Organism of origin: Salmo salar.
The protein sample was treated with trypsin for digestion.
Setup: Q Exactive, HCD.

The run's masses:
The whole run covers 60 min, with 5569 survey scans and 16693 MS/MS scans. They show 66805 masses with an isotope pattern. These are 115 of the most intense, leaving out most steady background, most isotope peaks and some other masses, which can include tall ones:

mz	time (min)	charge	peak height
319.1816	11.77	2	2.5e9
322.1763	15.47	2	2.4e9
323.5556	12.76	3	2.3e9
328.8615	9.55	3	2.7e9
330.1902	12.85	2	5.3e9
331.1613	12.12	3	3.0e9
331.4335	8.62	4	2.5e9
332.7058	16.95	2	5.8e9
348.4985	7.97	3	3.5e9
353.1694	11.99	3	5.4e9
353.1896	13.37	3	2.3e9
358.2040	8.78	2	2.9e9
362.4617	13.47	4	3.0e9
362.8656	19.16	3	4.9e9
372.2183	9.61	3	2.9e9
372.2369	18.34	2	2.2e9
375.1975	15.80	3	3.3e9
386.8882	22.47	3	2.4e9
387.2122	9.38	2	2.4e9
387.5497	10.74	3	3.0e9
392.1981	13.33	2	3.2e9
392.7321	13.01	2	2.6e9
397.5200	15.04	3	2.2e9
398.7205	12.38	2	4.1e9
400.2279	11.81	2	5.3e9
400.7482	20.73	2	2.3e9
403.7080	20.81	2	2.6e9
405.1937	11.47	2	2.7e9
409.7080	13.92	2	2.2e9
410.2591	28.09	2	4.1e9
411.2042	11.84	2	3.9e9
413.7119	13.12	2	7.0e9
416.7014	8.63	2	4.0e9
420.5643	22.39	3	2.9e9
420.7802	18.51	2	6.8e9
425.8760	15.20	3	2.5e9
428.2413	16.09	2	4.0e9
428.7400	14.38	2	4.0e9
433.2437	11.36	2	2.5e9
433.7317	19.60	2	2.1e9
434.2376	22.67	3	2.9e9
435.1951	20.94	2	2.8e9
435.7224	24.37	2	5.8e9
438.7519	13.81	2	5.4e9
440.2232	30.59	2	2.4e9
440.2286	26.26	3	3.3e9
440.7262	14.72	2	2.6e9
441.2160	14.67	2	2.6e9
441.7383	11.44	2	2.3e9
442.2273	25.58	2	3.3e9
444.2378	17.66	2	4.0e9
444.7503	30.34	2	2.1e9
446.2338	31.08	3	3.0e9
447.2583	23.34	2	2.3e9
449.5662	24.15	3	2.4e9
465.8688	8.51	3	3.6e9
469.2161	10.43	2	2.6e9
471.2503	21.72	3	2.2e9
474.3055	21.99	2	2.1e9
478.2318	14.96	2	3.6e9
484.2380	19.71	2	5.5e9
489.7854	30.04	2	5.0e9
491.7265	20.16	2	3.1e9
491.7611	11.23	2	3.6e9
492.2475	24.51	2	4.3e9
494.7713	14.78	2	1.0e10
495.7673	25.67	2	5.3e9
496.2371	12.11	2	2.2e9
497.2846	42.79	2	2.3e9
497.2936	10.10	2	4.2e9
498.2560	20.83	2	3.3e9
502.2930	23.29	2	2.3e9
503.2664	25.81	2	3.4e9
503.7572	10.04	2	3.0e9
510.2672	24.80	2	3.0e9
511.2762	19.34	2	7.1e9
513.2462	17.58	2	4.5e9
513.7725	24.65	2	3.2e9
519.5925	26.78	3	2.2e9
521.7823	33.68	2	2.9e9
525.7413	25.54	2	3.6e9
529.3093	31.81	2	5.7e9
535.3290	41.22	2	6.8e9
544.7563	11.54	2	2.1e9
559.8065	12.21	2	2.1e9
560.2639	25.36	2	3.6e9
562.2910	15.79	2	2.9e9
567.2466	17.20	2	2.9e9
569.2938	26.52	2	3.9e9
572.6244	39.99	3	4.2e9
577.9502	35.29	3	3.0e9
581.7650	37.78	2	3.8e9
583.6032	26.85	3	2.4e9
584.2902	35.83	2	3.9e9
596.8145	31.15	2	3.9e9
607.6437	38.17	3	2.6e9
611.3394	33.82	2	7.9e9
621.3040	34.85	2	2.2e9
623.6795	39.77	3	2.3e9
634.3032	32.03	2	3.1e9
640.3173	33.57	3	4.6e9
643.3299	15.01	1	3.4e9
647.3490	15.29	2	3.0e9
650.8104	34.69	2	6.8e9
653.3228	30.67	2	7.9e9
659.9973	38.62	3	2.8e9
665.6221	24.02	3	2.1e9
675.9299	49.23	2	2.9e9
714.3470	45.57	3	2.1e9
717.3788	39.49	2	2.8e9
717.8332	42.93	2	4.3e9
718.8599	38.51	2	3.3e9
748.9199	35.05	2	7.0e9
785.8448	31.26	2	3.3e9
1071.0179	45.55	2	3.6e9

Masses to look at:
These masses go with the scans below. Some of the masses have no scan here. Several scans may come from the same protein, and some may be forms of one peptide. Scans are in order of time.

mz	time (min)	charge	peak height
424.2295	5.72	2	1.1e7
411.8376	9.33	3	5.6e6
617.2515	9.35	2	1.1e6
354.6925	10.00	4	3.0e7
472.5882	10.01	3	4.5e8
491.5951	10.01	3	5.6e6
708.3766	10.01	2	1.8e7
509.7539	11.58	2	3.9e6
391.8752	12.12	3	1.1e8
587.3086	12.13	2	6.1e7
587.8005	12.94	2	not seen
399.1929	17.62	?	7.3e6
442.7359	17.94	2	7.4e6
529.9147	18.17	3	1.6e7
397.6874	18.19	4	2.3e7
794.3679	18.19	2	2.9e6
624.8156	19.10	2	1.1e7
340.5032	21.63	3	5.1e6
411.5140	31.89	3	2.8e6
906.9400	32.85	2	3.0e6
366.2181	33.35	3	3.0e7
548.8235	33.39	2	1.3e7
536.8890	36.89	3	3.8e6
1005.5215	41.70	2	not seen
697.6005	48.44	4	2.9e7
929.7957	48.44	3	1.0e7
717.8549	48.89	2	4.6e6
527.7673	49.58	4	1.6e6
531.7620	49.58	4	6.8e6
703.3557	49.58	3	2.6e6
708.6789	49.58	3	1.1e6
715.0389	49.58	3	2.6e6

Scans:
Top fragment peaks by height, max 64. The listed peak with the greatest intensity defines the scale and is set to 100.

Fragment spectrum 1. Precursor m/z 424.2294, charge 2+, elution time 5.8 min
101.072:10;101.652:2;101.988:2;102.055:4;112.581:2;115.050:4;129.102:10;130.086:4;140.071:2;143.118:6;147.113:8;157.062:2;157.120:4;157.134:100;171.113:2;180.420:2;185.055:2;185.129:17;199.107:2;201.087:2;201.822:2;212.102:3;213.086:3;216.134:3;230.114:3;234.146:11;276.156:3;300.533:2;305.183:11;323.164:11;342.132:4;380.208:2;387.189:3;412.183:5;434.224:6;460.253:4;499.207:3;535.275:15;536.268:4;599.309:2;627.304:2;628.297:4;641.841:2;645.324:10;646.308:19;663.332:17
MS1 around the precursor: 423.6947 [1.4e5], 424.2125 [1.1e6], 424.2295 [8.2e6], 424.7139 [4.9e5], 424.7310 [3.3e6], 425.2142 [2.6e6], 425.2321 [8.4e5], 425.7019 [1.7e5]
Potential peptides:
* AIQTEASK 99%
Peak labels: 157.134 a2+ | 646.308 y6-NH3+ | 663.332 y6+ | 185.129 b2+ | 535.275 y5+ | 323.164 y6-H2O++ | 305.183 y3+ | 234.146 y2+ | 101.072 imm. Q | 645.324 y6-H2O+ | 129.102 y1-H2O+ | 147.113 y1+ | 434.224 y4+ | 102.055 imm. E | 130.086 y1-NH3+ | 212.102 internal QT-H2O | 216.134 y2-H2O+ | 230.114 internal QT | 201.087 internal EA

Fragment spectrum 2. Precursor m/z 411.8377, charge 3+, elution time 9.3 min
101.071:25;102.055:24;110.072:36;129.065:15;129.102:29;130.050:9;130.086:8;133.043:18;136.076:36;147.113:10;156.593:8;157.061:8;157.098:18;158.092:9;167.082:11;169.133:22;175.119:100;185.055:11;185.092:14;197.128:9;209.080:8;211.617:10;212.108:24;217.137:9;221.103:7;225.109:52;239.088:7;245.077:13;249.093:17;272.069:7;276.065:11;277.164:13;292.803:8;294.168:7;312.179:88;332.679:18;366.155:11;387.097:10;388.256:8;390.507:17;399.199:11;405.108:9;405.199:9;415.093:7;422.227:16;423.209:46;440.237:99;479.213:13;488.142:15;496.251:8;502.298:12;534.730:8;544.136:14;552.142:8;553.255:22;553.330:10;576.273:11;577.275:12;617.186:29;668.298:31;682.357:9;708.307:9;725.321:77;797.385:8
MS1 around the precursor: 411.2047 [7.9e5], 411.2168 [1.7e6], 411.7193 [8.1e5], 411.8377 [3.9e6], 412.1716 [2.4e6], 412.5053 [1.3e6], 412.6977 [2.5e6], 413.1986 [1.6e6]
Potential peptides:
* M(ox)EC(cam)DEIQHR 99%
Peak labels: 175.119 y1+ | 440.237 y3+ | 312.179 y2+ | 423.209 y3-NH3+ | 110.072 imm. H | 617.186 b5-CH4SO+ | 101.071 imm. Q | 102.055 imm. E | 212.108 y3-NH3++ | 332.679 y5-H2O++ | 133.043 imm. C(cam) | 249.093 a2+ | 390.507 p-CH4SO+++ | 422.227 y3-H2O+ | 488.142 b4-CH4SO+ | 277.164 y4++ | 245.077 internal DE | 479.213 y7++ | 399.199 y6++ | 276.065 internal C(cam)D | 387.097 internal EC(cam)D-H2O | 682.357 y5+ | 405.108 internal EC(cam)D | 158.092 y1-NH3+ | 534.730 y8-H2O++ | 797.385 y6+ | 156.593 y2++ | 552.142 b4+ | 294.168 y2-H2O+

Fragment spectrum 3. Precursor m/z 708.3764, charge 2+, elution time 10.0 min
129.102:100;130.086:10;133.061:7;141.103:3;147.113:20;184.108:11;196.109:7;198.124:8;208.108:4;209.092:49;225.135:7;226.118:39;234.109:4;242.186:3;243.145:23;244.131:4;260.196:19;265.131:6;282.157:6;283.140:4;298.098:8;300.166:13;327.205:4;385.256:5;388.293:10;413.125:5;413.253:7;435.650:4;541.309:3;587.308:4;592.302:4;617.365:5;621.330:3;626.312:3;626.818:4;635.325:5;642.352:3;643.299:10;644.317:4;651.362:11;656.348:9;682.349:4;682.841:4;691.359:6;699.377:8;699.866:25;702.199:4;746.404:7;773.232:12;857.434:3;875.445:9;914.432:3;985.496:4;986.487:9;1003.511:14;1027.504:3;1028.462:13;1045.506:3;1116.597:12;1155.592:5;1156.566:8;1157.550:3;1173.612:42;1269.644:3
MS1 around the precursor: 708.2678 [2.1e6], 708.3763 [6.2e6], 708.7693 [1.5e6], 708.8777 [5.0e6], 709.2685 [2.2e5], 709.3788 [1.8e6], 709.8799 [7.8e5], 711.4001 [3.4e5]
Potential peptides:
* NKGLQEENDKLK 99%
Peak labels: 129.102 y1-H2O+ | 1173.612 y10+ | 226.118 b2-NH3+ | 699.866 p-NH3++ | 243.145 b2+ | 147.113 y1+ | 260.196 y2+ | 1003.511 y8+ | 300.166 b3+ | 1028.462 b9+ | 1116.597 y9+ | 651.362 y11++ | 130.086 y1-NH3+ | 388.293 y3+ | 875.445 y7+ | 986.487 y8-NH3+ | 1156.566 b10+ | 699.377 p-H2O++ | 413.253 b4+ | 746.404 y6+ | 225.135 b2-H2O+ | 282.157 b3-H2O+ | 635.325 b11++ | 385.256 a4+ | 617.365 y5+ | 1155.592 y10-H2O+ | 283.140 b3-NH3+ | 985.496 y8-H2O+ | 626.818 b11-NH3++ | 244.131 internal DK | 587.308 y10++ | 857.434 y7-H2O+ | 242.186 y2-H2O+ | 642.352 y11-H2O++ | 541.309 b5+ | 1269.644 b11+

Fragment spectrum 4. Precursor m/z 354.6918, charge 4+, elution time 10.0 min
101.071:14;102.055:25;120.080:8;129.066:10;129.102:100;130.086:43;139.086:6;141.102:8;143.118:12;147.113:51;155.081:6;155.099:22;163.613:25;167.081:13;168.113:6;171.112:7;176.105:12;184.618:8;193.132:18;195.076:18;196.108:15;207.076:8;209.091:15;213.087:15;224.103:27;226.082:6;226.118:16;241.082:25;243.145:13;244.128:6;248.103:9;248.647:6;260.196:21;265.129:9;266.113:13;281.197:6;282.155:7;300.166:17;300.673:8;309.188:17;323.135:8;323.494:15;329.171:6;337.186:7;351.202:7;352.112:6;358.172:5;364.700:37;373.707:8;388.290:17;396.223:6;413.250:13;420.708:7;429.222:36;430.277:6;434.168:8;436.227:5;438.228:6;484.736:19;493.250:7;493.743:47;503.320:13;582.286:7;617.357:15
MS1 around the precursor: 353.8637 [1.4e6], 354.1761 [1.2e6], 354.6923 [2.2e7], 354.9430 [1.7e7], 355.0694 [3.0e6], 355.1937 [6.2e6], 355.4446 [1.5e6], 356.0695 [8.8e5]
Same neutral mass as scan 3, at another charge and at about the same time. Shared peaks include scan 3's b2+, b3+, b4+, y1+, y2+, y3+ and y5+.
Potential peptides:
* NKGLQEENDKLK 99%
Peak labels: 129.102 y1-H2O+ | 147.113 y1+ | 493.743 y8-NH3++ | 130.086 y1-NH3+ | 364.700 y6-H2O++ | 429.222 y7-H2O++ | 102.055 imm. E | 260.196 y2+ | 388.290 y3+ | 300.166 b3+ | 309.188 y5++ | 226.118 b2-NH3+ | 617.357 y5+ | 101.071 imm. Q | 503.320 y4+ | 243.145 b2+ | 413.250 b4+ | 143.118 internal GL-CO | 300.673 y5-NH3++ | 373.707 y6++ | 282.155 b3-H2O+ | 171.112 internal GL | 493.250 y8-H2O++ | 396.223 b4-NH3+ | 438.228 y7++ | 244.128 internal DK | 358.172 internal NDK

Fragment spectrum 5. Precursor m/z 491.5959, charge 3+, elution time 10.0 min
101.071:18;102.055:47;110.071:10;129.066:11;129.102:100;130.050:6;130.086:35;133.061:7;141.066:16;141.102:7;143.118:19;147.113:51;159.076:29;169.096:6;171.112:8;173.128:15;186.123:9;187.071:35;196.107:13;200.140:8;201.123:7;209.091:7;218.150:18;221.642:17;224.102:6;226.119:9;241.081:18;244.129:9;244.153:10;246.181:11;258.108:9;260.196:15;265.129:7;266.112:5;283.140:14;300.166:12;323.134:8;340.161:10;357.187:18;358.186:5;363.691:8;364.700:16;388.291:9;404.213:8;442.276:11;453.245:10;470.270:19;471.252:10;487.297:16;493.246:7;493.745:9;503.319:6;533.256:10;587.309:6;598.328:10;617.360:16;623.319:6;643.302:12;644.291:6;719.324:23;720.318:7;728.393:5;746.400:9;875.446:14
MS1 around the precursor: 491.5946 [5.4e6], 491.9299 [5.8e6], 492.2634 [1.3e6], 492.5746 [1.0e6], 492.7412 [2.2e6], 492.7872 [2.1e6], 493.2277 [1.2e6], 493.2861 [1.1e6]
Potential peptides:
* NK(cam)GLQEENDKLK 50%
* (cam)-NKGLQEENDKLK 25%
Localization is not certain.
Peak labels under the best match: 129.102 y1-H2O+ | 147.113 y1+ | 102.055 imm. E | 130.086 y1-NH3+ | 470.270 b4+ | 101.071 imm. Q | 357.187 b3+ | 617.360 y5+ | 364.700 y6-H2O++ | 260.196 y2+ | 875.446 y7+ | 283.140 b2-NH3+ | 300.166 b2+ | 442.276 a4+ | 453.245 b4-NH3+ | 598.328 b5+ | 471.252 internal NDKL | 340.161 b3-NH3+ | 746.400 y6+ | 388.291 y3+ | 493.745 y8-NH3++ | 493.246 y8-H2O++ | 503.319 y4+ | 587.309 y10++ | 728.393 y6-H2O+

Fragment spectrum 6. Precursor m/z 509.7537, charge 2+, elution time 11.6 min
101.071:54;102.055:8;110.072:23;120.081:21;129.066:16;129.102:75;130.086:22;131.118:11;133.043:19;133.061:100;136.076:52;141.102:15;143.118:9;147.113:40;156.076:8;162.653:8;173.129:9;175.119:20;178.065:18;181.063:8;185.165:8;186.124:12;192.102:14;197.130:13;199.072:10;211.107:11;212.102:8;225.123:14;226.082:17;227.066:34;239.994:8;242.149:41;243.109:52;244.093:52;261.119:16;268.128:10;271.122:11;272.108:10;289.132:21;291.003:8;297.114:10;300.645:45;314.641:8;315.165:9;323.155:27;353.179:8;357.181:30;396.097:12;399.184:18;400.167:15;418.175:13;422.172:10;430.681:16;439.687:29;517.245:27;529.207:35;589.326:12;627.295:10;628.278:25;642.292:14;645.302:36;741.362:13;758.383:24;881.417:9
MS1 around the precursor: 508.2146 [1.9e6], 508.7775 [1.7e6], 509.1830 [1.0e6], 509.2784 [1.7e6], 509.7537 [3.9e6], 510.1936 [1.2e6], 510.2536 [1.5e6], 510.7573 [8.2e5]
Potential peptides:
* C(cam)KEVQLQN 99%
Peak labels: 133.061 y1+ | 101.071 imm. Q | 244.093 y2-NH3+ | 243.109 y2-H2O+ | 645.302 b5+ | 323.155 b5++ | 517.245 b4+ | 628.278 b5-NH3+ | 758.383 b6+ | 289.132 b2+ | 133.043 a1+ | 261.119 y2+ | 400.167 b3-H2O+ | 418.175 b3+ | 741.362 b6-NH3+ | 271.122 b2-H2O+ | 272.108 b2-NH3+ | 627.295 b5-H2O+ | 102.055 imm. E | 314.641 b5-NH3++

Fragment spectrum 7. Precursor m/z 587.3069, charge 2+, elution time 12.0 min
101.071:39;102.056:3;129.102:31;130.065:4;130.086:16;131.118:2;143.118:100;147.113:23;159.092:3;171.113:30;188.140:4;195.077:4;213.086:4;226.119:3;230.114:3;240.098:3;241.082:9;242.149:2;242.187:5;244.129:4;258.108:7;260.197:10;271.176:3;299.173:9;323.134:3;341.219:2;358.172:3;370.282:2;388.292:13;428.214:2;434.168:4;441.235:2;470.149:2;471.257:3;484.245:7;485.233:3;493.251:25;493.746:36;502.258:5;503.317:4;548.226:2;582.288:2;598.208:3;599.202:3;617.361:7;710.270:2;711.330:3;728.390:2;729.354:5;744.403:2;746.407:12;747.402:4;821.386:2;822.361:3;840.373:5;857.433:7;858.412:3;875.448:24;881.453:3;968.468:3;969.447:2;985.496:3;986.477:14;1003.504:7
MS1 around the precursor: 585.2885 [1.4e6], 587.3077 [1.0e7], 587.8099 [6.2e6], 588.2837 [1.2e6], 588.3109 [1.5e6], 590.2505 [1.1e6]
Relative to scan 4, the neutral mass is about 242.14 Da lighter. Shared peaks include scan 4's y1+, y2+, y3+, y4+ and y5+. Shifted by that mass: that scan's b4+ to 171.113 (b2+ here).
Potential peptides:
* GLQEENDKLK 99%
Peak labels: 143.118 a2+ | 101.071 imm. Q | 493.746 y8-NH3++ | 129.102 y1-H2O+ | 171.113 b2+ | 493.251 y8-H2O++ | 875.448 y7+ | 147.113 y1+ | 130.086 y1-NH3+ | 986.477 y8-NH3+ | 388.292 y3+ | 746.407 y6+ | 260.197 y2+ | 299.173 b3+ | 857.433 y7-H2O+ | 1003.504 y8+ | 617.361 y5+ | 258.108 internal QE | 242.187 y2-H2O+ | 502.258 y8++ | 244.129 internal DK | 503.317 y4+ | 230.114 internal QE-CO | 102.056 imm. E | 358.172 internal NDK | 271.176 a3+ | 985.496 y8-H2O+ | 240.098 internal QE-H2O | 471.257 internal NDKL | 370.282 y3-H2O+ | 728.390 y6-H2O+ | 242.149 internal LQ | 428.214 b4+

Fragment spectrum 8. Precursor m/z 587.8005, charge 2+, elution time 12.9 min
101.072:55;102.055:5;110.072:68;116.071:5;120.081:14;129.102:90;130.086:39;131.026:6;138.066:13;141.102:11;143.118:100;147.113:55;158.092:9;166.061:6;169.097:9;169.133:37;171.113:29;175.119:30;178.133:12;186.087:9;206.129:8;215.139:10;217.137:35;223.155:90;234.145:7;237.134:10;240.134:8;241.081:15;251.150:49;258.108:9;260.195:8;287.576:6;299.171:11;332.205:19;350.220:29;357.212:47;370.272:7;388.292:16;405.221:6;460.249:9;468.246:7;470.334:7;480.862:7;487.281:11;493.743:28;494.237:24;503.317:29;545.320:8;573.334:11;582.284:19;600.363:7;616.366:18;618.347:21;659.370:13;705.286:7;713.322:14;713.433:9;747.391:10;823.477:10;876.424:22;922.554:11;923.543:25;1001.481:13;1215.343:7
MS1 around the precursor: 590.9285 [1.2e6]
Compared with scan 7, this peptide measures about 0.99 Da heavier. Recurring here: that scan's b2+, b3+, y1+, y2+, y3+ and y4+. Shifted by that mass: scan 7's y5+ to 618.347, y6+ to 747.391, y7+ to 876.424.
Potential peptides:
* GLQEEN(deam)DKLK 99%
Peak labels: 143.118 a2+ | 129.102 y1-H2O+ | 147.113 y1+ | 101.072 imm. Q | 357.212 internal DKL | 130.086 y1-NH3+ | 503.317 y4+ | 171.113 b2+ | 493.743 y8-H2O++ | 494.237 y8-NH3++ | 876.424 y7+ | 618.347 y5+ | 388.292 y3+ | 299.171 b3+ | 747.391 y6+ | 260.195 y2+ | 102.055 imm. E

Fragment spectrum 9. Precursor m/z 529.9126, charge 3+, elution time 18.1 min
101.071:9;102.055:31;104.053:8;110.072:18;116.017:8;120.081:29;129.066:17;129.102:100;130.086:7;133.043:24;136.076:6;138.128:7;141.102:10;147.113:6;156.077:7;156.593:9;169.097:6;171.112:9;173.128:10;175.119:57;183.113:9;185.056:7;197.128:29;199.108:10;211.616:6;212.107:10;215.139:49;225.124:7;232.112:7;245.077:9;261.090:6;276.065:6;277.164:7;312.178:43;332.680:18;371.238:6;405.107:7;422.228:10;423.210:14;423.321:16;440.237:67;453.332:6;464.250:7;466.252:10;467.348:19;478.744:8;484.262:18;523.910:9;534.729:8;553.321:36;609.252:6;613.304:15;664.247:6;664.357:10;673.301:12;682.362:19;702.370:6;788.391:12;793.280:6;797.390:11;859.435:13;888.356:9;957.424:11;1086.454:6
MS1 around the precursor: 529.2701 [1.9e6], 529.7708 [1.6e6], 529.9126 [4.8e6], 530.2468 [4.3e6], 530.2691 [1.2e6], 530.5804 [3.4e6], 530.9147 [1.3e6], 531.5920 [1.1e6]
Relative to scan 2, the neutral mass is about 354.22 Da heavier. Recurring here: scan 2's y1+, y2+, y2++, y3+, y4++, y5+ and y6+.
Potential peptides:
* EIKMEC(cam)DEIQHR 99%
Peak labels: 440.237 y3+ | 175.119 y1+ | 215.139 a2+ | 312.178 y2+ | 553.321 y4+ | 102.055 a1+ | 133.043 imm. C(cam) | 682.362 y5+ | 110.072 imm. H | 484.262 b4-H2O+ | 332.680 y5-H2O++ | 613.304 b5-H2O+ | 423.210 y3-NH3+ | 673.301 y10++ | 797.390 y6+ | 957.424 y7+ | 664.357 y5-H2O+ | 212.107 y3-NH3++ | 422.228 y3-H2O+ | 523.910 p-H2O+++ | 101.071 imm. Q | 888.356 b7-H2O+ | 156.593 y2++ | 245.077 internal DE | 104.053 imm. M | 534.729 y8-H2O++ | 277.164 y4++ | 225.124 b2-H2O+ | 405.107 internal EC(cam)D | 1086.454 y8+ | 261.090 internal ME | 609.252 y9++ | 276.065 internal C(cam)D

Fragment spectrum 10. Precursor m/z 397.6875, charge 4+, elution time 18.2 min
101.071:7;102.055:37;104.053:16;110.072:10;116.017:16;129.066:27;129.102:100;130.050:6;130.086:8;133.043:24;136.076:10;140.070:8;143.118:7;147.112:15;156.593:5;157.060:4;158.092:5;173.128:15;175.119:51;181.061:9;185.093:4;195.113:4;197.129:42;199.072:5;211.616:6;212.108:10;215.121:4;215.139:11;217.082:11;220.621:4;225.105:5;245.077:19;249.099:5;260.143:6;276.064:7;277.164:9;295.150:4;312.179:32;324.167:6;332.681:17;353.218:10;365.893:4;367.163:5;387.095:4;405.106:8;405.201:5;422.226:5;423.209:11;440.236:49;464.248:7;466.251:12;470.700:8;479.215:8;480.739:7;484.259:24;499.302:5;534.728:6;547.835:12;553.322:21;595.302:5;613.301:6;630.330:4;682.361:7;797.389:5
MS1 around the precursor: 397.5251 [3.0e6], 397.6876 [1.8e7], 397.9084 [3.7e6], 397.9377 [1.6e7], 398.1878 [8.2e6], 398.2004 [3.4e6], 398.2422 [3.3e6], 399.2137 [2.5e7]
Same neutral mass as scan 9, in a different charge state and at about the same time. The peaks in common include scan 9's y1+, y2+, y2++, y3+, y4+, y4++, y5+ and y6+.
Potential peptides:
* EIKMEC(cam)DEIQHR 99%
Peak labels: 175.119 y1+ | 440.236 y3+ | 102.055 a1+ | 312.179 y2+ | 133.043 imm. C(cam) | 484.259 b4-H2O+ | 553.322 y4+ | 245.077 internal DE | 332.681 y5-H2O++ | 104.053 imm. M | 217.082 internal DE-CO | 423.209 y3-NH3+ | 215.139 a2+ | 212.108 y3-NH3++ | 353.218 b3-H2O+ | 110.072 imm. H | 277.164 y4++ | 405.106 internal EC(cam)D | 470.700 y7-NH3++ | 479.215 y7++ | 276.064 internal C(cam)D | 682.361 y5+ | 101.071 imm. Q | 613.301 b5-H2O+ | 534.728 y8-H2O++ | 260.143 internal KM | 158.092 y1-NH3+ | 422.226 y3-H2O+ | 797.389 y6+ | 156.593 y2++ | 387.095 internal EC(cam)D-H2O | 220.621 y3++ | 295.150 y2-NH3+

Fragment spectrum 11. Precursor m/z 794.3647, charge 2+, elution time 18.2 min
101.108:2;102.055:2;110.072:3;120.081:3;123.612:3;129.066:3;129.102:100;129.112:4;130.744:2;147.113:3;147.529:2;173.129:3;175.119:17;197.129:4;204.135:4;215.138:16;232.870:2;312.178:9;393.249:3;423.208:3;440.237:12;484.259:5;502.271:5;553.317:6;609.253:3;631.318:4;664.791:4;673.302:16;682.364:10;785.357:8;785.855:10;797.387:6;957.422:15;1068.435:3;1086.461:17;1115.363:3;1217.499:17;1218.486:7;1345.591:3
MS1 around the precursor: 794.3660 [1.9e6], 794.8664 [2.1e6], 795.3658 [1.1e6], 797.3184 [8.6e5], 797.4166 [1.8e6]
Same neutral mass as scan 9, in a different charge state and at about the same time. Recurring here: that scan's y3+, y4+, y5+, y6+, y7+, y8+, y9++ and y10++.
Potential peptides:
* EIKMEC(cam)DEIQHR 99%
Peak labels: 175.119 y1+ | 1086.461 y8+ | 1217.499 y9+ | 673.302 y10++ | 215.138 a2+ | 957.422 y7+ | 440.237 y3+ | 682.364 y5+ | 785.855 p-NH3++ | 312.178 y2+ | 785.357 p-H2O++ | 797.387 y6+ | 553.317 y4+ | 502.271 b4+ | 484.259 b4-H2O+ | 631.318 b5+ | 664.791 y10-NH3++ | 129.112 imm. R | 1345.591 y10+ | 1068.435 y8-H2O+ | 609.253 y9++ | 423.208 y3-NH3+ | 110.072 imm. H | 102.055 a1+ | 101.108 imm. K

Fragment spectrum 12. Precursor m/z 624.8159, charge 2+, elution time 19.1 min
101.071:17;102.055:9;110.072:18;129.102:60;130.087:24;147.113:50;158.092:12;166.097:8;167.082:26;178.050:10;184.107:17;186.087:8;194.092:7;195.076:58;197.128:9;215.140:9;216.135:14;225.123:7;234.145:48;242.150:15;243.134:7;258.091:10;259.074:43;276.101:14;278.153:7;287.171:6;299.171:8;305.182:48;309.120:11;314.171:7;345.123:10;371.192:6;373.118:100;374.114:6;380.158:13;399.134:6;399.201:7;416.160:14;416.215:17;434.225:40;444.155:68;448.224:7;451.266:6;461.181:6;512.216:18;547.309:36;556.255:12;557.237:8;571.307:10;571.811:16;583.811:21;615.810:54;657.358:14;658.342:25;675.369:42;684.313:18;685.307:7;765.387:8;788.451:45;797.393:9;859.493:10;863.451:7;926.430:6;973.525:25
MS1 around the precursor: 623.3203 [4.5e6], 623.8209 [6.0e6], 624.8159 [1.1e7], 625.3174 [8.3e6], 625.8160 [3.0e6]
Potential peptides:
* QM(ox)NAIQIEASK 99%
Peak labels: 373.118 b3-NH3+ | 444.155 b4-NH3+ | 129.102 y1-H2O+ | 615.810 p-H2O++ | 147.113 y1+ | 305.182 y3+ | 234.145 y2+ | 788.451 y7+ | 259.074 b2-NH3+ | 675.369 y6+ | 434.225 y4+ | 547.309 y5+ | 973.525 y9+ | 658.342 y6-NH3+ | 130.087 y1-NH3+ | 684.313 b6-H2O+ | 101.071 a1+ | 416.215 y4-H2O+ | 242.150 internal IQ | 657.358 y6-H2O+ | 216.135 y2-H2O+ | 276.101 b2+ | 158.092 internal NA-CO | 556.255 b5-H2O+ | 859.493 y8+ | 258.091 b2-H2O+ | 102.055 imm. E | 215.140 internal IE-CO | 797.393 b7-H2O+ | 186.087 internal NA | 557.237 b5-NH3+ | 299.171 internal NAI | 243.134 internal IE | 225.123 internal IE-H2O | 314.171 internal IEA | 287.171 y3-H2O+ | 461.181 b4+ | 371.192 internal QIE

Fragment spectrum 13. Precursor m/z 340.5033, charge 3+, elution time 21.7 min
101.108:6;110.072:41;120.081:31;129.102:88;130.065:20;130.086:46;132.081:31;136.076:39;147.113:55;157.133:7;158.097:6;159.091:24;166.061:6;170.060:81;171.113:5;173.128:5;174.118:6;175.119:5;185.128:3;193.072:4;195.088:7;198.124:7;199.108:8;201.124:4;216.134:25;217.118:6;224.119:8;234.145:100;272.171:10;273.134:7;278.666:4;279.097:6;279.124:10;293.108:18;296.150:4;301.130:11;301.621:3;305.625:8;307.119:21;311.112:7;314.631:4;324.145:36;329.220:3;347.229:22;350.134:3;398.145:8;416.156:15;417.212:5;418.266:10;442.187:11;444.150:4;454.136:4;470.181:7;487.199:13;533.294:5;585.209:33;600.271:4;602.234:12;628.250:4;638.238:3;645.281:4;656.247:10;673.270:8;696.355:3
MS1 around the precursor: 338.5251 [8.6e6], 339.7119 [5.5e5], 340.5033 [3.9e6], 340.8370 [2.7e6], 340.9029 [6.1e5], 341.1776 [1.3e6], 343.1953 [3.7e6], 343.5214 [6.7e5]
Potential peptides:
* WHYDALSK 99%
Peak labels: 234.145 y2+ | 129.102 y1-H2O+ | 147.113 y1+ | 130.086 y1-NH3+ | 110.072 imm. H | 136.076 imm. Y | 324.145 b2+ | 216.134 y2-H2O+ | 159.091 imm. W | 347.229 y3+ | 416.156 internal HYD | 602.234 b4+ | 301.130 internal HY | 418.266 y4+ | 673.270 b5+ | 157.133 internal AL-CO | 273.134 internal HY-CO | 217.118 y2-NH3+ | 279.097 internal YD | 101.108 imm. K | 174.118 y3++ | 417.212 y7++ | 533.294 y5+ | 645.281 a5+ | 296.150 a2+ | 201.124 y4-NH3++ | 329.220 y3-H2O+ | 350.134 internal YDA | 301.621 b4++ | 696.355 y6+ | 185.128 internal AL

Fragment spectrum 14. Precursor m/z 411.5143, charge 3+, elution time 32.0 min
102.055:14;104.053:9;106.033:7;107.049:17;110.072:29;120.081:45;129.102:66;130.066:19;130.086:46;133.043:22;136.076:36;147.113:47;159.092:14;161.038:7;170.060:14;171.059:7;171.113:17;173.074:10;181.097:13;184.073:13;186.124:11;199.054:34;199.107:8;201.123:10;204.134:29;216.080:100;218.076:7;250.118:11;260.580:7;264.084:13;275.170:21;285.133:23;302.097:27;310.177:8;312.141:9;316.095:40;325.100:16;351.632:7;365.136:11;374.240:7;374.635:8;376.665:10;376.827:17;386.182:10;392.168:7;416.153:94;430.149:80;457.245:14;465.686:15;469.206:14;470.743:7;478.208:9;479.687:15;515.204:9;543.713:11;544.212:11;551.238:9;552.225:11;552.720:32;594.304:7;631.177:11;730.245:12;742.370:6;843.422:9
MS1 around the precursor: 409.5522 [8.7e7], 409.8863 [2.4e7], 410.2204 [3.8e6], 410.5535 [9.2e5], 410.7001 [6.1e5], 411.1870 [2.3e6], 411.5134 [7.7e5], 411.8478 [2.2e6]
Potential peptides:
* NYWEVEVAGK, carrying a calcium ion in place of two protons (+37.947 Da) at an undetermined site 90%
Peak labels: 129.102 y1-H2O+ | 147.113 y1+ | 130.086 y1-NH3+ | 136.076 imm. Y | 204.134 y2+ | 275.170 y3+ | 159.092 imm. W | 469.206 y8-H2O++ | 102.055 imm. E | 730.245 b5+ | 186.124 y2-H2O+ | 250.118 a2+ | 631.177 b4+ | 376.665 y7-NH3++ | 551.238 y9-NH3++ | 478.208 y8++ | 374.240 y4+

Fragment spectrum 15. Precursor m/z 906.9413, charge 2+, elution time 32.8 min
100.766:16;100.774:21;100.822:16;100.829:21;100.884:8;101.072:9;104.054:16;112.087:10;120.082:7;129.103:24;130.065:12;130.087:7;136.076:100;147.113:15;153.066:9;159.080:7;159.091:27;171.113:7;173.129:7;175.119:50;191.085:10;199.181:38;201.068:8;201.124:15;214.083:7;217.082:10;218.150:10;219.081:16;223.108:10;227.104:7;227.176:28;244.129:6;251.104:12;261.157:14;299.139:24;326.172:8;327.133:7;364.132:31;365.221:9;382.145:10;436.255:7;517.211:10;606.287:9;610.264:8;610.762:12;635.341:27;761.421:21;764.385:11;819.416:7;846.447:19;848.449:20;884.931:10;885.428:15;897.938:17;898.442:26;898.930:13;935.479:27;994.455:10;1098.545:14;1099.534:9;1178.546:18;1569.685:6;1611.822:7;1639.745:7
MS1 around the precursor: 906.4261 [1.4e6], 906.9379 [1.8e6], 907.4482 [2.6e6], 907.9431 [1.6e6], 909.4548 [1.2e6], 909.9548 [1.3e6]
Potential peptides:
* IILSADETEMSVAQQR and a sodium ion in place of a proton (+21.982 Da), position not fixed by the fragments 40%
Peak labels: 175.119 y1+ | 199.181 a2+ | 227.176 b2+ | 635.341 b6+ | 898.442 p-NH3++ | 1178.546 y10+ | 897.938 p-H2O++ | 104.054 imm. M | 764.385 b7+ | 112.087 imm. R-NH3 | 101.072 imm. Q | 819.416 y7+ | 1569.685 y14-NH3+

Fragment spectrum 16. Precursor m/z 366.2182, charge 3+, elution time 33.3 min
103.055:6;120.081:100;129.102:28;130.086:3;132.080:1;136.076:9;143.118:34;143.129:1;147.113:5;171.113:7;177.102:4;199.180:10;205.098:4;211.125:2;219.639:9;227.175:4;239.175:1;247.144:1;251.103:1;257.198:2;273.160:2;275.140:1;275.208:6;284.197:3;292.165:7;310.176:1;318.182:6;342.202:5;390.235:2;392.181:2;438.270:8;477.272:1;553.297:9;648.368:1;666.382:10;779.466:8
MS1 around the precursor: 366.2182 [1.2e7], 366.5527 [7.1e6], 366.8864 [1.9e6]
Potential peptides:
* FGILLDYKK 99%
Peak labels: 120.081 imm. F | 143.118 internal GI-CO | 129.102 y1-H2O+ | 666.382 y5+ | 199.180 internal IL-CO | 136.076 imm. Y | 553.297 y4+ | 219.639 y3++ | 779.466 y6+ | 438.270 y3+ | 171.113 internal GI | 292.165 internal YK | 275.208 y2+ | 318.182 b3+ | 147.113 y1+ | 342.202 internal LLD | 205.098 b2+ | 177.102 a2+ | 227.175 internal IL | 130.086 y1-NH3+ | 284.197 internal GIL | 211.125 y3-NH3++ | 390.235 y6++ | 257.198 y2-H2O+ | 392.181 internal LDY | 648.368 y5-H2O+

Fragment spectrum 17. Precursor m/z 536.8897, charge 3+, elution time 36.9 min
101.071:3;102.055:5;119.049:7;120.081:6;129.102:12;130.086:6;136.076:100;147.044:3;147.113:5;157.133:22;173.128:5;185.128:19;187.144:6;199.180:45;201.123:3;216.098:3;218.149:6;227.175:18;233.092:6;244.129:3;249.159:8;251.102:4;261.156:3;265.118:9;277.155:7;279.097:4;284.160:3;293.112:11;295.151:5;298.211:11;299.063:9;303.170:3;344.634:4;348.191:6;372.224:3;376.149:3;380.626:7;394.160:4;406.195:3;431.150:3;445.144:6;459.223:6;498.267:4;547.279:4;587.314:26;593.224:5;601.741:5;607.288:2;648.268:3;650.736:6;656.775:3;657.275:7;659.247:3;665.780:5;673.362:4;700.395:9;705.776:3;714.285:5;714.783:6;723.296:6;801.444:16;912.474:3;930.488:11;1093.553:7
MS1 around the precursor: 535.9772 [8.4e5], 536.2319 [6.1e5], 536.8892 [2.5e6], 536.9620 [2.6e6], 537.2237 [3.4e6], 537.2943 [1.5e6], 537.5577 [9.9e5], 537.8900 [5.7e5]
Potential peptides:
* YDSLQDELGSAMNK and a calcium ion in place of two protons (+37.947 Da), position not fixed by the fragments 40%
Peak labels: 136.076 imm. Y | 129.102 y1-H2O+ | 657.275 y12-NH3++ | 723.296 y13++ | 130.086 y1-NH3+ | 714.783 y13-NH3++ | 147.113 y1+ | 665.780 y12++ | 102.055 imm. E | 714.285 y13-H2O++ | 251.102 a2+ | 279.097 b2+ | 216.098 internal GSA | 244.129 y2-NH3+ | 656.775 y12-H2O++ | 261.156 y2+ | 101.071 imm. Q | 607.288 y6+

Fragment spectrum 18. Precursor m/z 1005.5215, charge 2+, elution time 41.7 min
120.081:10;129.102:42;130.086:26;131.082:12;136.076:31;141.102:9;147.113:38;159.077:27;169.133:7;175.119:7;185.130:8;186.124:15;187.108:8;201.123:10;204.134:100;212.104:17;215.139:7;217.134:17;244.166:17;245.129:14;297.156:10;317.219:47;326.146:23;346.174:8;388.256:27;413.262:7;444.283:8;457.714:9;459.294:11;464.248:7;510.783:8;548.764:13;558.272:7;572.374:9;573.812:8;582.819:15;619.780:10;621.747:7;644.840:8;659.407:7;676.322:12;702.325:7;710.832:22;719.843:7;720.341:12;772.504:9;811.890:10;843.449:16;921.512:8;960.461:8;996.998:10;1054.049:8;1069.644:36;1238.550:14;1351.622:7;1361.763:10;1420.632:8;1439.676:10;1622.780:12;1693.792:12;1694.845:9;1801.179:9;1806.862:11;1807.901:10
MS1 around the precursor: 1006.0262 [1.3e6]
Potential peptides:
* (pyro)-QNVPNNPGRYDLSLAALGK 98%
Peak labels: 204.134 y2+ | 317.219 y3+ | 129.102 y1-H2O+ | 147.113 y1+ | 136.076 imm. Y | 388.256 y4+ | 130.086 y1-NH3+ | 326.146 internal PNN | 710.832 b13-H2O++ | 212.104 internal PN | 843.449 y16++ | 186.124 y2-H2O+ | 1238.550 b11+ | 720.341 b13++ isotope | 1622.780 b15+ | 676.322 b12++ | 459.294 y5+ | 297.156 a3+ | 811.890 b15++ | 996.998 p-NH3++ | 619.780 b11++ | 201.123 internal LS | 772.504 y8+ | 572.374 y6+ | 185.130 internal LA | 960.461 b9+ | 187.108 y2-NH3+ | 659.407 y7+ | 1351.622 b12+ | 719.843 b13++

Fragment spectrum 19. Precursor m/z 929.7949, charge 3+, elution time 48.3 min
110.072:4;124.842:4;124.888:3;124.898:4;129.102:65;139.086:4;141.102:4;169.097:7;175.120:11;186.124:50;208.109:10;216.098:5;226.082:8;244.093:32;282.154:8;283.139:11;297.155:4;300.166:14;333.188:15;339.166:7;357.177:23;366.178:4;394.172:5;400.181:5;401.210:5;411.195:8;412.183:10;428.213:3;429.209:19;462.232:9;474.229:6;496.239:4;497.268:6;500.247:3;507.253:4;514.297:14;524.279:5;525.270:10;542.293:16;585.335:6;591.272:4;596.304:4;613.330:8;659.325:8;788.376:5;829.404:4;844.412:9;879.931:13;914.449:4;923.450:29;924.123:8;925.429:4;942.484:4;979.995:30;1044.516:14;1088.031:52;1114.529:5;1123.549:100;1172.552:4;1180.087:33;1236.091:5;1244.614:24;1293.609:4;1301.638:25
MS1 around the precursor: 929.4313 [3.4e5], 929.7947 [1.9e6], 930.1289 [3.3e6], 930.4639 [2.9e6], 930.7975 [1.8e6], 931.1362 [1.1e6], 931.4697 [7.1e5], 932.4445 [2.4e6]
Potential peptides:
* GKNEIASEISALQEQLEAREEESAR 99%
Peak labels: 1123.549 y20++ | 1088.031 y19++ | 186.124 b2+ | 1180.087 y21++ | 244.093 internal NE | 979.995 y17++ | 923.450 y16++ | 1301.638 y23++ | 1244.614 y22++ | 357.177 internal NEI | 429.209 b4+ | 542.293 b5+ | 333.188 y3+ | 300.166 b3+ | 1044.516 y18++ | 514.297 a5+ | 879.931 y15++ | 175.120 y1+ | 283.139 b3-NH3+ | 412.183 b4-NH3+ | 525.270 b5-NH3+ | 462.232 y4+ | 844.412 y14++ | 226.082 internal NE-H2O | 659.325 y11++ | 282.154 b3-H2O+ | 613.330 b6+ | 411.195 b4-H2O+ | 924.123 p-NH3+++ | 339.166 internal NEI-H2O | 169.097 b2-NH3+ | 474.229 y8++ | 585.335 a6+ | 1236.091 y22-NH3++ | 216.098 internal NE-CO | 524.279 b5-H2O+ | 829.404 b8+ | 1172.552 y10-NH3+ | 942.484 b9+ | 596.304 b6-NH3+ | 591.272 y5+ | 914.449 y16-H2O++ | 428.213 internal NEIA

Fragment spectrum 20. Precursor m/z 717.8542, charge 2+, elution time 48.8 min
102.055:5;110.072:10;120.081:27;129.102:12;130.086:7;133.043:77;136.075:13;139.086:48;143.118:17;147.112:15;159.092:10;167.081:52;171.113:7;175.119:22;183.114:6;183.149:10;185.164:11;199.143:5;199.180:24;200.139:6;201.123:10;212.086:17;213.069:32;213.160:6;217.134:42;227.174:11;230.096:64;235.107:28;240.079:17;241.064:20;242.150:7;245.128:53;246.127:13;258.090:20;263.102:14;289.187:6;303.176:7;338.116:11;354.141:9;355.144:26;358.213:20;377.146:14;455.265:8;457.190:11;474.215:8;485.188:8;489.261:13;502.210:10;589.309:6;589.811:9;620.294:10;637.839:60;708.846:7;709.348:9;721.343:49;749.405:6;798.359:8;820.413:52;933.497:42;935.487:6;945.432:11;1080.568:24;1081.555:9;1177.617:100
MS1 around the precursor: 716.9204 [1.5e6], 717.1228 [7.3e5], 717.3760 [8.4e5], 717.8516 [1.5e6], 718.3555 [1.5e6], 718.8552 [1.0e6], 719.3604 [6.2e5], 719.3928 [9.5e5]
Potential peptides:
* C(cam)PPFLVTMWQR 99%
Peak labels: 1177.617 y9+ | 133.043 a1+ | 230.096 a2+ | 637.839 y10++ | 245.128 internal PF | 820.413 y6+ | 721.343 y5+ | 933.497 y7+ | 217.134 internal PF-CO | 120.081 imm. F | 355.144 b3+ | 1080.568 y8+ | 175.119 y1+ | 258.090 b2+ | 358.213 internal PFL | 240.079 b2-H2O+ | 489.261 y3+ | 185.164 internal LV-CO | 502.210 b4+ | 159.092 imm. W | 620.294 y4+ | 201.123 internal VT | 589.811 y9++ isotope | 709.348 p-NH3++ | 455.265 internal PPFL | 474.215 a4+ | 303.176 y2+ | 708.846 p-H2O++ | 589.309 y9++ | 213.160 internal LV | 183.114 internal VT-H2O

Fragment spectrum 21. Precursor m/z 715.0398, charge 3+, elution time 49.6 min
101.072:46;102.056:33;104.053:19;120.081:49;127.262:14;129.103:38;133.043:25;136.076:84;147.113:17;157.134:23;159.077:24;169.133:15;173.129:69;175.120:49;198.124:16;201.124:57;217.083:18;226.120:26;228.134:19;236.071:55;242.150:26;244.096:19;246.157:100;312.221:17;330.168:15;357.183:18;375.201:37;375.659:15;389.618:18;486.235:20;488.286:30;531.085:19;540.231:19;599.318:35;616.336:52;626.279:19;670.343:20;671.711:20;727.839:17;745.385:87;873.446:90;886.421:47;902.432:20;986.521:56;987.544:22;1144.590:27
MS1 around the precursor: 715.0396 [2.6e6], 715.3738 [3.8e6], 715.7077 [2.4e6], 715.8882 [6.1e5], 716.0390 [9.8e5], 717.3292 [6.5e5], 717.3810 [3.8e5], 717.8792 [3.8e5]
Potential peptides:
* (cam)-GKNEIASEISALQEQLEAR 50%
* GK(cam)NEIASEISALQEQLEAR 25%
Localization is not certain.
Peak labels under the best match: 246.157 y2+ | 873.446 y7+ | 745.385 y6+ | 173.129 internal IS-CO | 201.124 internal IS | 986.521 y8+ | 616.336 y5+ | 175.120 y1+ | 886.421 b8+ | 101.072 imm. Q | 375.201 y3+ | 599.318 b5+ | 102.056 imm. E | 488.286 y4+ | 1144.590 y10+ | 242.150 internal LQ | 226.120 b2-NH3+ | 159.077 internal AS | 486.235 b4+ | 670.343 b6+ | 217.083 internal SE | 357.183 b3+ | 330.168 internal SEI

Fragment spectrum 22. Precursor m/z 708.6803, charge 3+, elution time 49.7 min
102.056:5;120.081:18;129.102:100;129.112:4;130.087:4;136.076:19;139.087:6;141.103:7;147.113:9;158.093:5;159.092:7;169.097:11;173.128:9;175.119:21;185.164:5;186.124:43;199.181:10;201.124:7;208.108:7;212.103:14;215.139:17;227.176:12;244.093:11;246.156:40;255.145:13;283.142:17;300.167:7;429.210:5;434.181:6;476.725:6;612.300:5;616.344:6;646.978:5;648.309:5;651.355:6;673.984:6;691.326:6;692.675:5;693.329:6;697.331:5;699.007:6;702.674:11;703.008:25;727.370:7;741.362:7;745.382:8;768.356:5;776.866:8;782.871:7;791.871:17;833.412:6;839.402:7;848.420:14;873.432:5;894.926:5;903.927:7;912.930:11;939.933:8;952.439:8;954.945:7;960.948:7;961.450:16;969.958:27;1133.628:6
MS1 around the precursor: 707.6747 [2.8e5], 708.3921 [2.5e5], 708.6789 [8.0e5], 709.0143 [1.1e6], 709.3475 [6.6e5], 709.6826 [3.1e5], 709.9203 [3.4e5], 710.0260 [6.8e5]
Against scan 19, this peptide measures about 663.34 Da lighter. Recurring here: that scan's b2+, b3+, b4+ and y1+. Moved by the same mass, divided by the ion's charge: scan 19's y20++ to 791.871 (y14++ here), y21++ to 848.420 (y15++ here), y22++ to 912.930 (y16++ here), y23++ to 969.958 (y17++ here).
Potential peptides:
* GKNEIASEISALQEQLEAR and a calcium ion in place of two protons (+37.947 Da), position not fixed by the fragments 90%
Peak labels: 186.124 b2+ | 246.156 y2+ | 969.958 y17++ | 703.008 p-NH3+++ | 175.119 y1+ | 791.871 y14++ | 283.142 b3-NH3+ | 961.450 y17-NH3++ | 848.420 y15++ | 702.674 p-H2O+++ | 244.093 internal NE | 912.930 y16++ | 169.097 b2-NH3+ | 173.128 internal IS-CO | 745.382 y6+ | 939.933 b17++ | 201.124 internal IS | 300.167 b3+ | 960.948 y17-H2O++ | 727.370 y6-H2O+ | 782.871 y14-H2O++ | 903.927 y16-H2O++ | 839.402 y15-H2O++ | 434.181 b8++ | 616.344 y5+ | 429.210 b4+ | 102.056 imm. E | 646.978 y17+++ | 873.432 y7+ | 158.093 y1-NH3+ | 129.112 imm. R

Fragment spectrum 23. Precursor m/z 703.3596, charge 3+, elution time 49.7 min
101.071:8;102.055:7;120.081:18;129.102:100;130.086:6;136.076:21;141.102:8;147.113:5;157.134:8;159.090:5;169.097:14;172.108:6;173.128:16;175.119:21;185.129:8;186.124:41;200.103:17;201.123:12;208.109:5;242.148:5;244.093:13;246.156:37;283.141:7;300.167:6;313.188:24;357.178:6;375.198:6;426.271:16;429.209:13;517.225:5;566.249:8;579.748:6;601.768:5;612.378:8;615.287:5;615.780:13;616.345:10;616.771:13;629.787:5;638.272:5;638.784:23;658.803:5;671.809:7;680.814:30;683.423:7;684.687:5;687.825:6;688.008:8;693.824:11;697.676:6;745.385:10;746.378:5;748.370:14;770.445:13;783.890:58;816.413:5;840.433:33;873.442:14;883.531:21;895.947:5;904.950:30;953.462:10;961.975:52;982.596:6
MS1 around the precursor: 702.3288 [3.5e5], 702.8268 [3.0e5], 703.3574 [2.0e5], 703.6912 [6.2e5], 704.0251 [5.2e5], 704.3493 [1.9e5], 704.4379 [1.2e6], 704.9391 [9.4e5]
Relative to scan 22, the neutral mass is about 15.96 Da lighter. The peaks in common include scan 22's b2+, b3+, b4+, y1+, y2+, y5+, y6+ and y7+. Shifted by that mass, divided by the ion's charge: scan 22's y14++ to 783.890, y15++ to 840.433, y16++ to 904.950, y17++ to 961.975.
Potential peptides:
* GKNEIASEISALQEQLEAR, carrying a sodium ion in place of a proton (+21.982 Da) at an undetermined site 90%
Peak labels: 783.890 y14++ | 961.975 y17++ | 186.124 b2+ | 246.156 y2+ | 840.433 y15++ | 904.950 y16++ | 313.188 internal ALQ | 175.119 y1+ | 173.128 internal IS-CO | 873.442 y7+ | 748.370 y13++ | 169.097 b2-NH3+ | 244.093 internal NE | 429.209 b4+ | 201.123 internal IS | 745.385 y6+ | 953.462 y17-NH3++ | 616.345 y5+ | 185.129 internal IA | 157.134 internal IA-CO | 101.071 imm. Q | 283.141 b3-NH3+ | 102.055 imm. E | 375.198 y3+ | 357.178 internal NEI | 300.167 b3+ | 697.676 p-NH3+++ | 242.148 internal LQ | 895.947 y16-H2O++

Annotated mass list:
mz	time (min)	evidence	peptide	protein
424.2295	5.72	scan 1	AIQTEASK	Leucine-rich repeat-containing protein DDB_G0290503 isoform X1 (A0ABM3CUI0)
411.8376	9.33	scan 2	M(ox)EC(cam)DEIQHR	Leucine-rich repeat-containing protein DDB_G0290503 isoform X1 (A0ABM3CUI0)
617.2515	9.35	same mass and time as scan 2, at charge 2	M(ox)EC(cam)DEIQHR	Leucine-rich repeat-containing protein DDB_G0290503 isoform X1 (A0ABM3CUI0)
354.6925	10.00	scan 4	NKGLQEENDKLK	Leucine-rich repeat-containing protein DDB_G0290503 isoform X1 (A0ABM3CUI0)
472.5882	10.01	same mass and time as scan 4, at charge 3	NKGLQEENDKLK	Leucine-rich repeat-containing protein DDB_G0290503 isoform X1 (A0ABM3CUI0)
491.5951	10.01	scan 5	NK(cam)GLQEENDKLK (only a guess)	Leucine-rich repeat-containing protein DDB_G0290503 isoform X1 (A0ABM3CUI0), if the peptide is right
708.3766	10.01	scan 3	NKGLQEENDKLK	Leucine-rich repeat-containing protein DDB_G0290503 isoform X1 (A0ABM3CUI0)
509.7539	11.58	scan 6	C(cam)KEVQLQN	Leucine-rich repeat-containing protein DDB_G0290503 isoform X1 (A0ABM3CUI0)
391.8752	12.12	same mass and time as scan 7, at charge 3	GLQEENDKLK	Leucine-rich repeat-containing protein DDB_G0290503 isoform X1 (A0ABM3CUI0)
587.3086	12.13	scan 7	GLQEENDKLK	Leucine-rich repeat-containing protein DDB_G0290503 isoform X1 (A0ABM3CUI0)
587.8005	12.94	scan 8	GLQEEN(deam)DKLK	Leucine-rich repeat-containing protein DDB_G0290503 isoform X1 (A0ABM3CUI0)
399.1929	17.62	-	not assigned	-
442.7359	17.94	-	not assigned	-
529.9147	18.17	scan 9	EIKMEC(cam)DEIQHR	Leucine-rich repeat-containing protein DDB_G0290503 isoform X1 (A0ABM3CUI0)
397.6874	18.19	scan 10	EIKMEC(cam)DEIQHR	Leucine-rich repeat-containing protein DDB_G0290503 isoform X1 (A0ABM3CUI0)
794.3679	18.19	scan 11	EIKMEC(cam)DEIQHR	Leucine-rich repeat-containing protein DDB_G0290503 isoform X1 (A0ABM3CUI0)
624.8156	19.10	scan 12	QM(ox)NAIQIEASK	Leucine-rich repeat-containing protein DDB_G0290503 isoform X1 (A0ABM3CUI0)
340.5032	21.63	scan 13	WHYDALSK	Collagen alpha-3(VI) chain isoform X2 (A0ABM3DNF4)
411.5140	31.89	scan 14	NYWEVEVAGK with a calcium ion in place of two protons (+37.947 Da) (unlocalised)	Leucine-rich repeat-containing protein DDB_G0290503 isoform X1 (A0ABM3CUI0)
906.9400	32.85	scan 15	IILSADETEMSVAQQR + a sodium ion in place of a proton (+21.982 Da) (site open) (only a guess)	Leucine-rich repeat-containing protein DDB_G0290503 isoform X1 (A0ABM3CUI0), if the peptide is right
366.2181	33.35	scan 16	FGILLDYKK	Leucine-rich repeat-containing protein DDB_G0290503 isoform X1 (A0ABM3CUI0)
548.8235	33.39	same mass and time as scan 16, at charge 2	FGILLDYKK	Leucine-rich repeat-containing protein DDB_G0290503 isoform X1 (A0ABM3CUI0)
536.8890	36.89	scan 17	YDSLQDELGSAMNK, carrying a calcium ion in place of two protons (+37.947 Da) at an undetermined site (only a guess)	Leucine-rich repeat-containing protein DDB_G0290503 isoform X1 (A0ABM3CUI0), if the peptide is right
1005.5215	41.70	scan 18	(pyro)-QNVPNNPGRYDLSLAALGK	Leucine-rich repeat-containing protein DDB_G0290503 isoform X1 (A0ABM3CUI0)
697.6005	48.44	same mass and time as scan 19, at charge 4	GKNEIASEISALQEQLEAREEESAR	Leucine-rich repeat-containing protein DDB_G0290503 isoform X1 (A0ABM3CUI0)
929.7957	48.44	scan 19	GKNEIASEISALQEQLEAREEESAR	Leucine-rich repeat-containing protein DDB_G0290503 isoform X1 (A0ABM3CUI0)
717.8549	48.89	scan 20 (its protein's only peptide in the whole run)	C(cam)PPFLVTMWQR	Secreted protein (A0ABM3CPU3) (rests on one peptide)
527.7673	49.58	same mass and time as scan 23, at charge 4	GKNEIASEISALQEQLEAR, carrying a sodium ion in place of a proton (+21.982 Da) at an undetermined site	Leucine-rich repeat-containing protein DDB_G0290503 isoform X1 (A0ABM3CUI0)
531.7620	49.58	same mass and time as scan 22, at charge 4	GKNEIASEISALQEQLEAR plus a calcium ion in place of two protons (+37.947 Da), site not determined	Leucine-rich repeat-containing protein DDB_G0290503 isoform X1 (A0ABM3CUI0)
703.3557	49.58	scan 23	GKNEIASEISALQEQLEAR with a sodium ion in place of a proton (+21.982 Da); the site is not settled	Leucine-rich repeat-containing protein DDB_G0290503 isoform X1 (A0ABM3CUI0)
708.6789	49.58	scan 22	GKNEIASEISALQEQLEAR, carrying a calcium ion in place of two protons (+37.947 Da) at an undetermined site	Leucine-rich repeat-containing protein DDB_G0290503 isoform X1 (A0ABM3CUI0)
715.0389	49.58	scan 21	(cam)-GKNEIASEISALQEQLEAR (only a guess)	Leucine-rich repeat-containing protein DDB_G0290503 isoform X1 (A0ABM3CUI0), if the peptide is right

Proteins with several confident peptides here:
- Scans 1, 2, 3, 4, 6, 7, 8, 9, 10, 11, 12, 14, 16, 18, 19, 22 and 23: 12 peptides of Leucine-rich repeat-containing protein DDB_G0290503 isoform X1 (LOC106569441, A0ABM3CUI0). These scans cover residues 1049-1073, 1359-1369, 2004-2011, 2050-2069, 2111-2122, 2168-2186, 2194-2203 and 2259-2267 of its 2322 residues. Scans 5, 15, 17 and 21 may belong here too.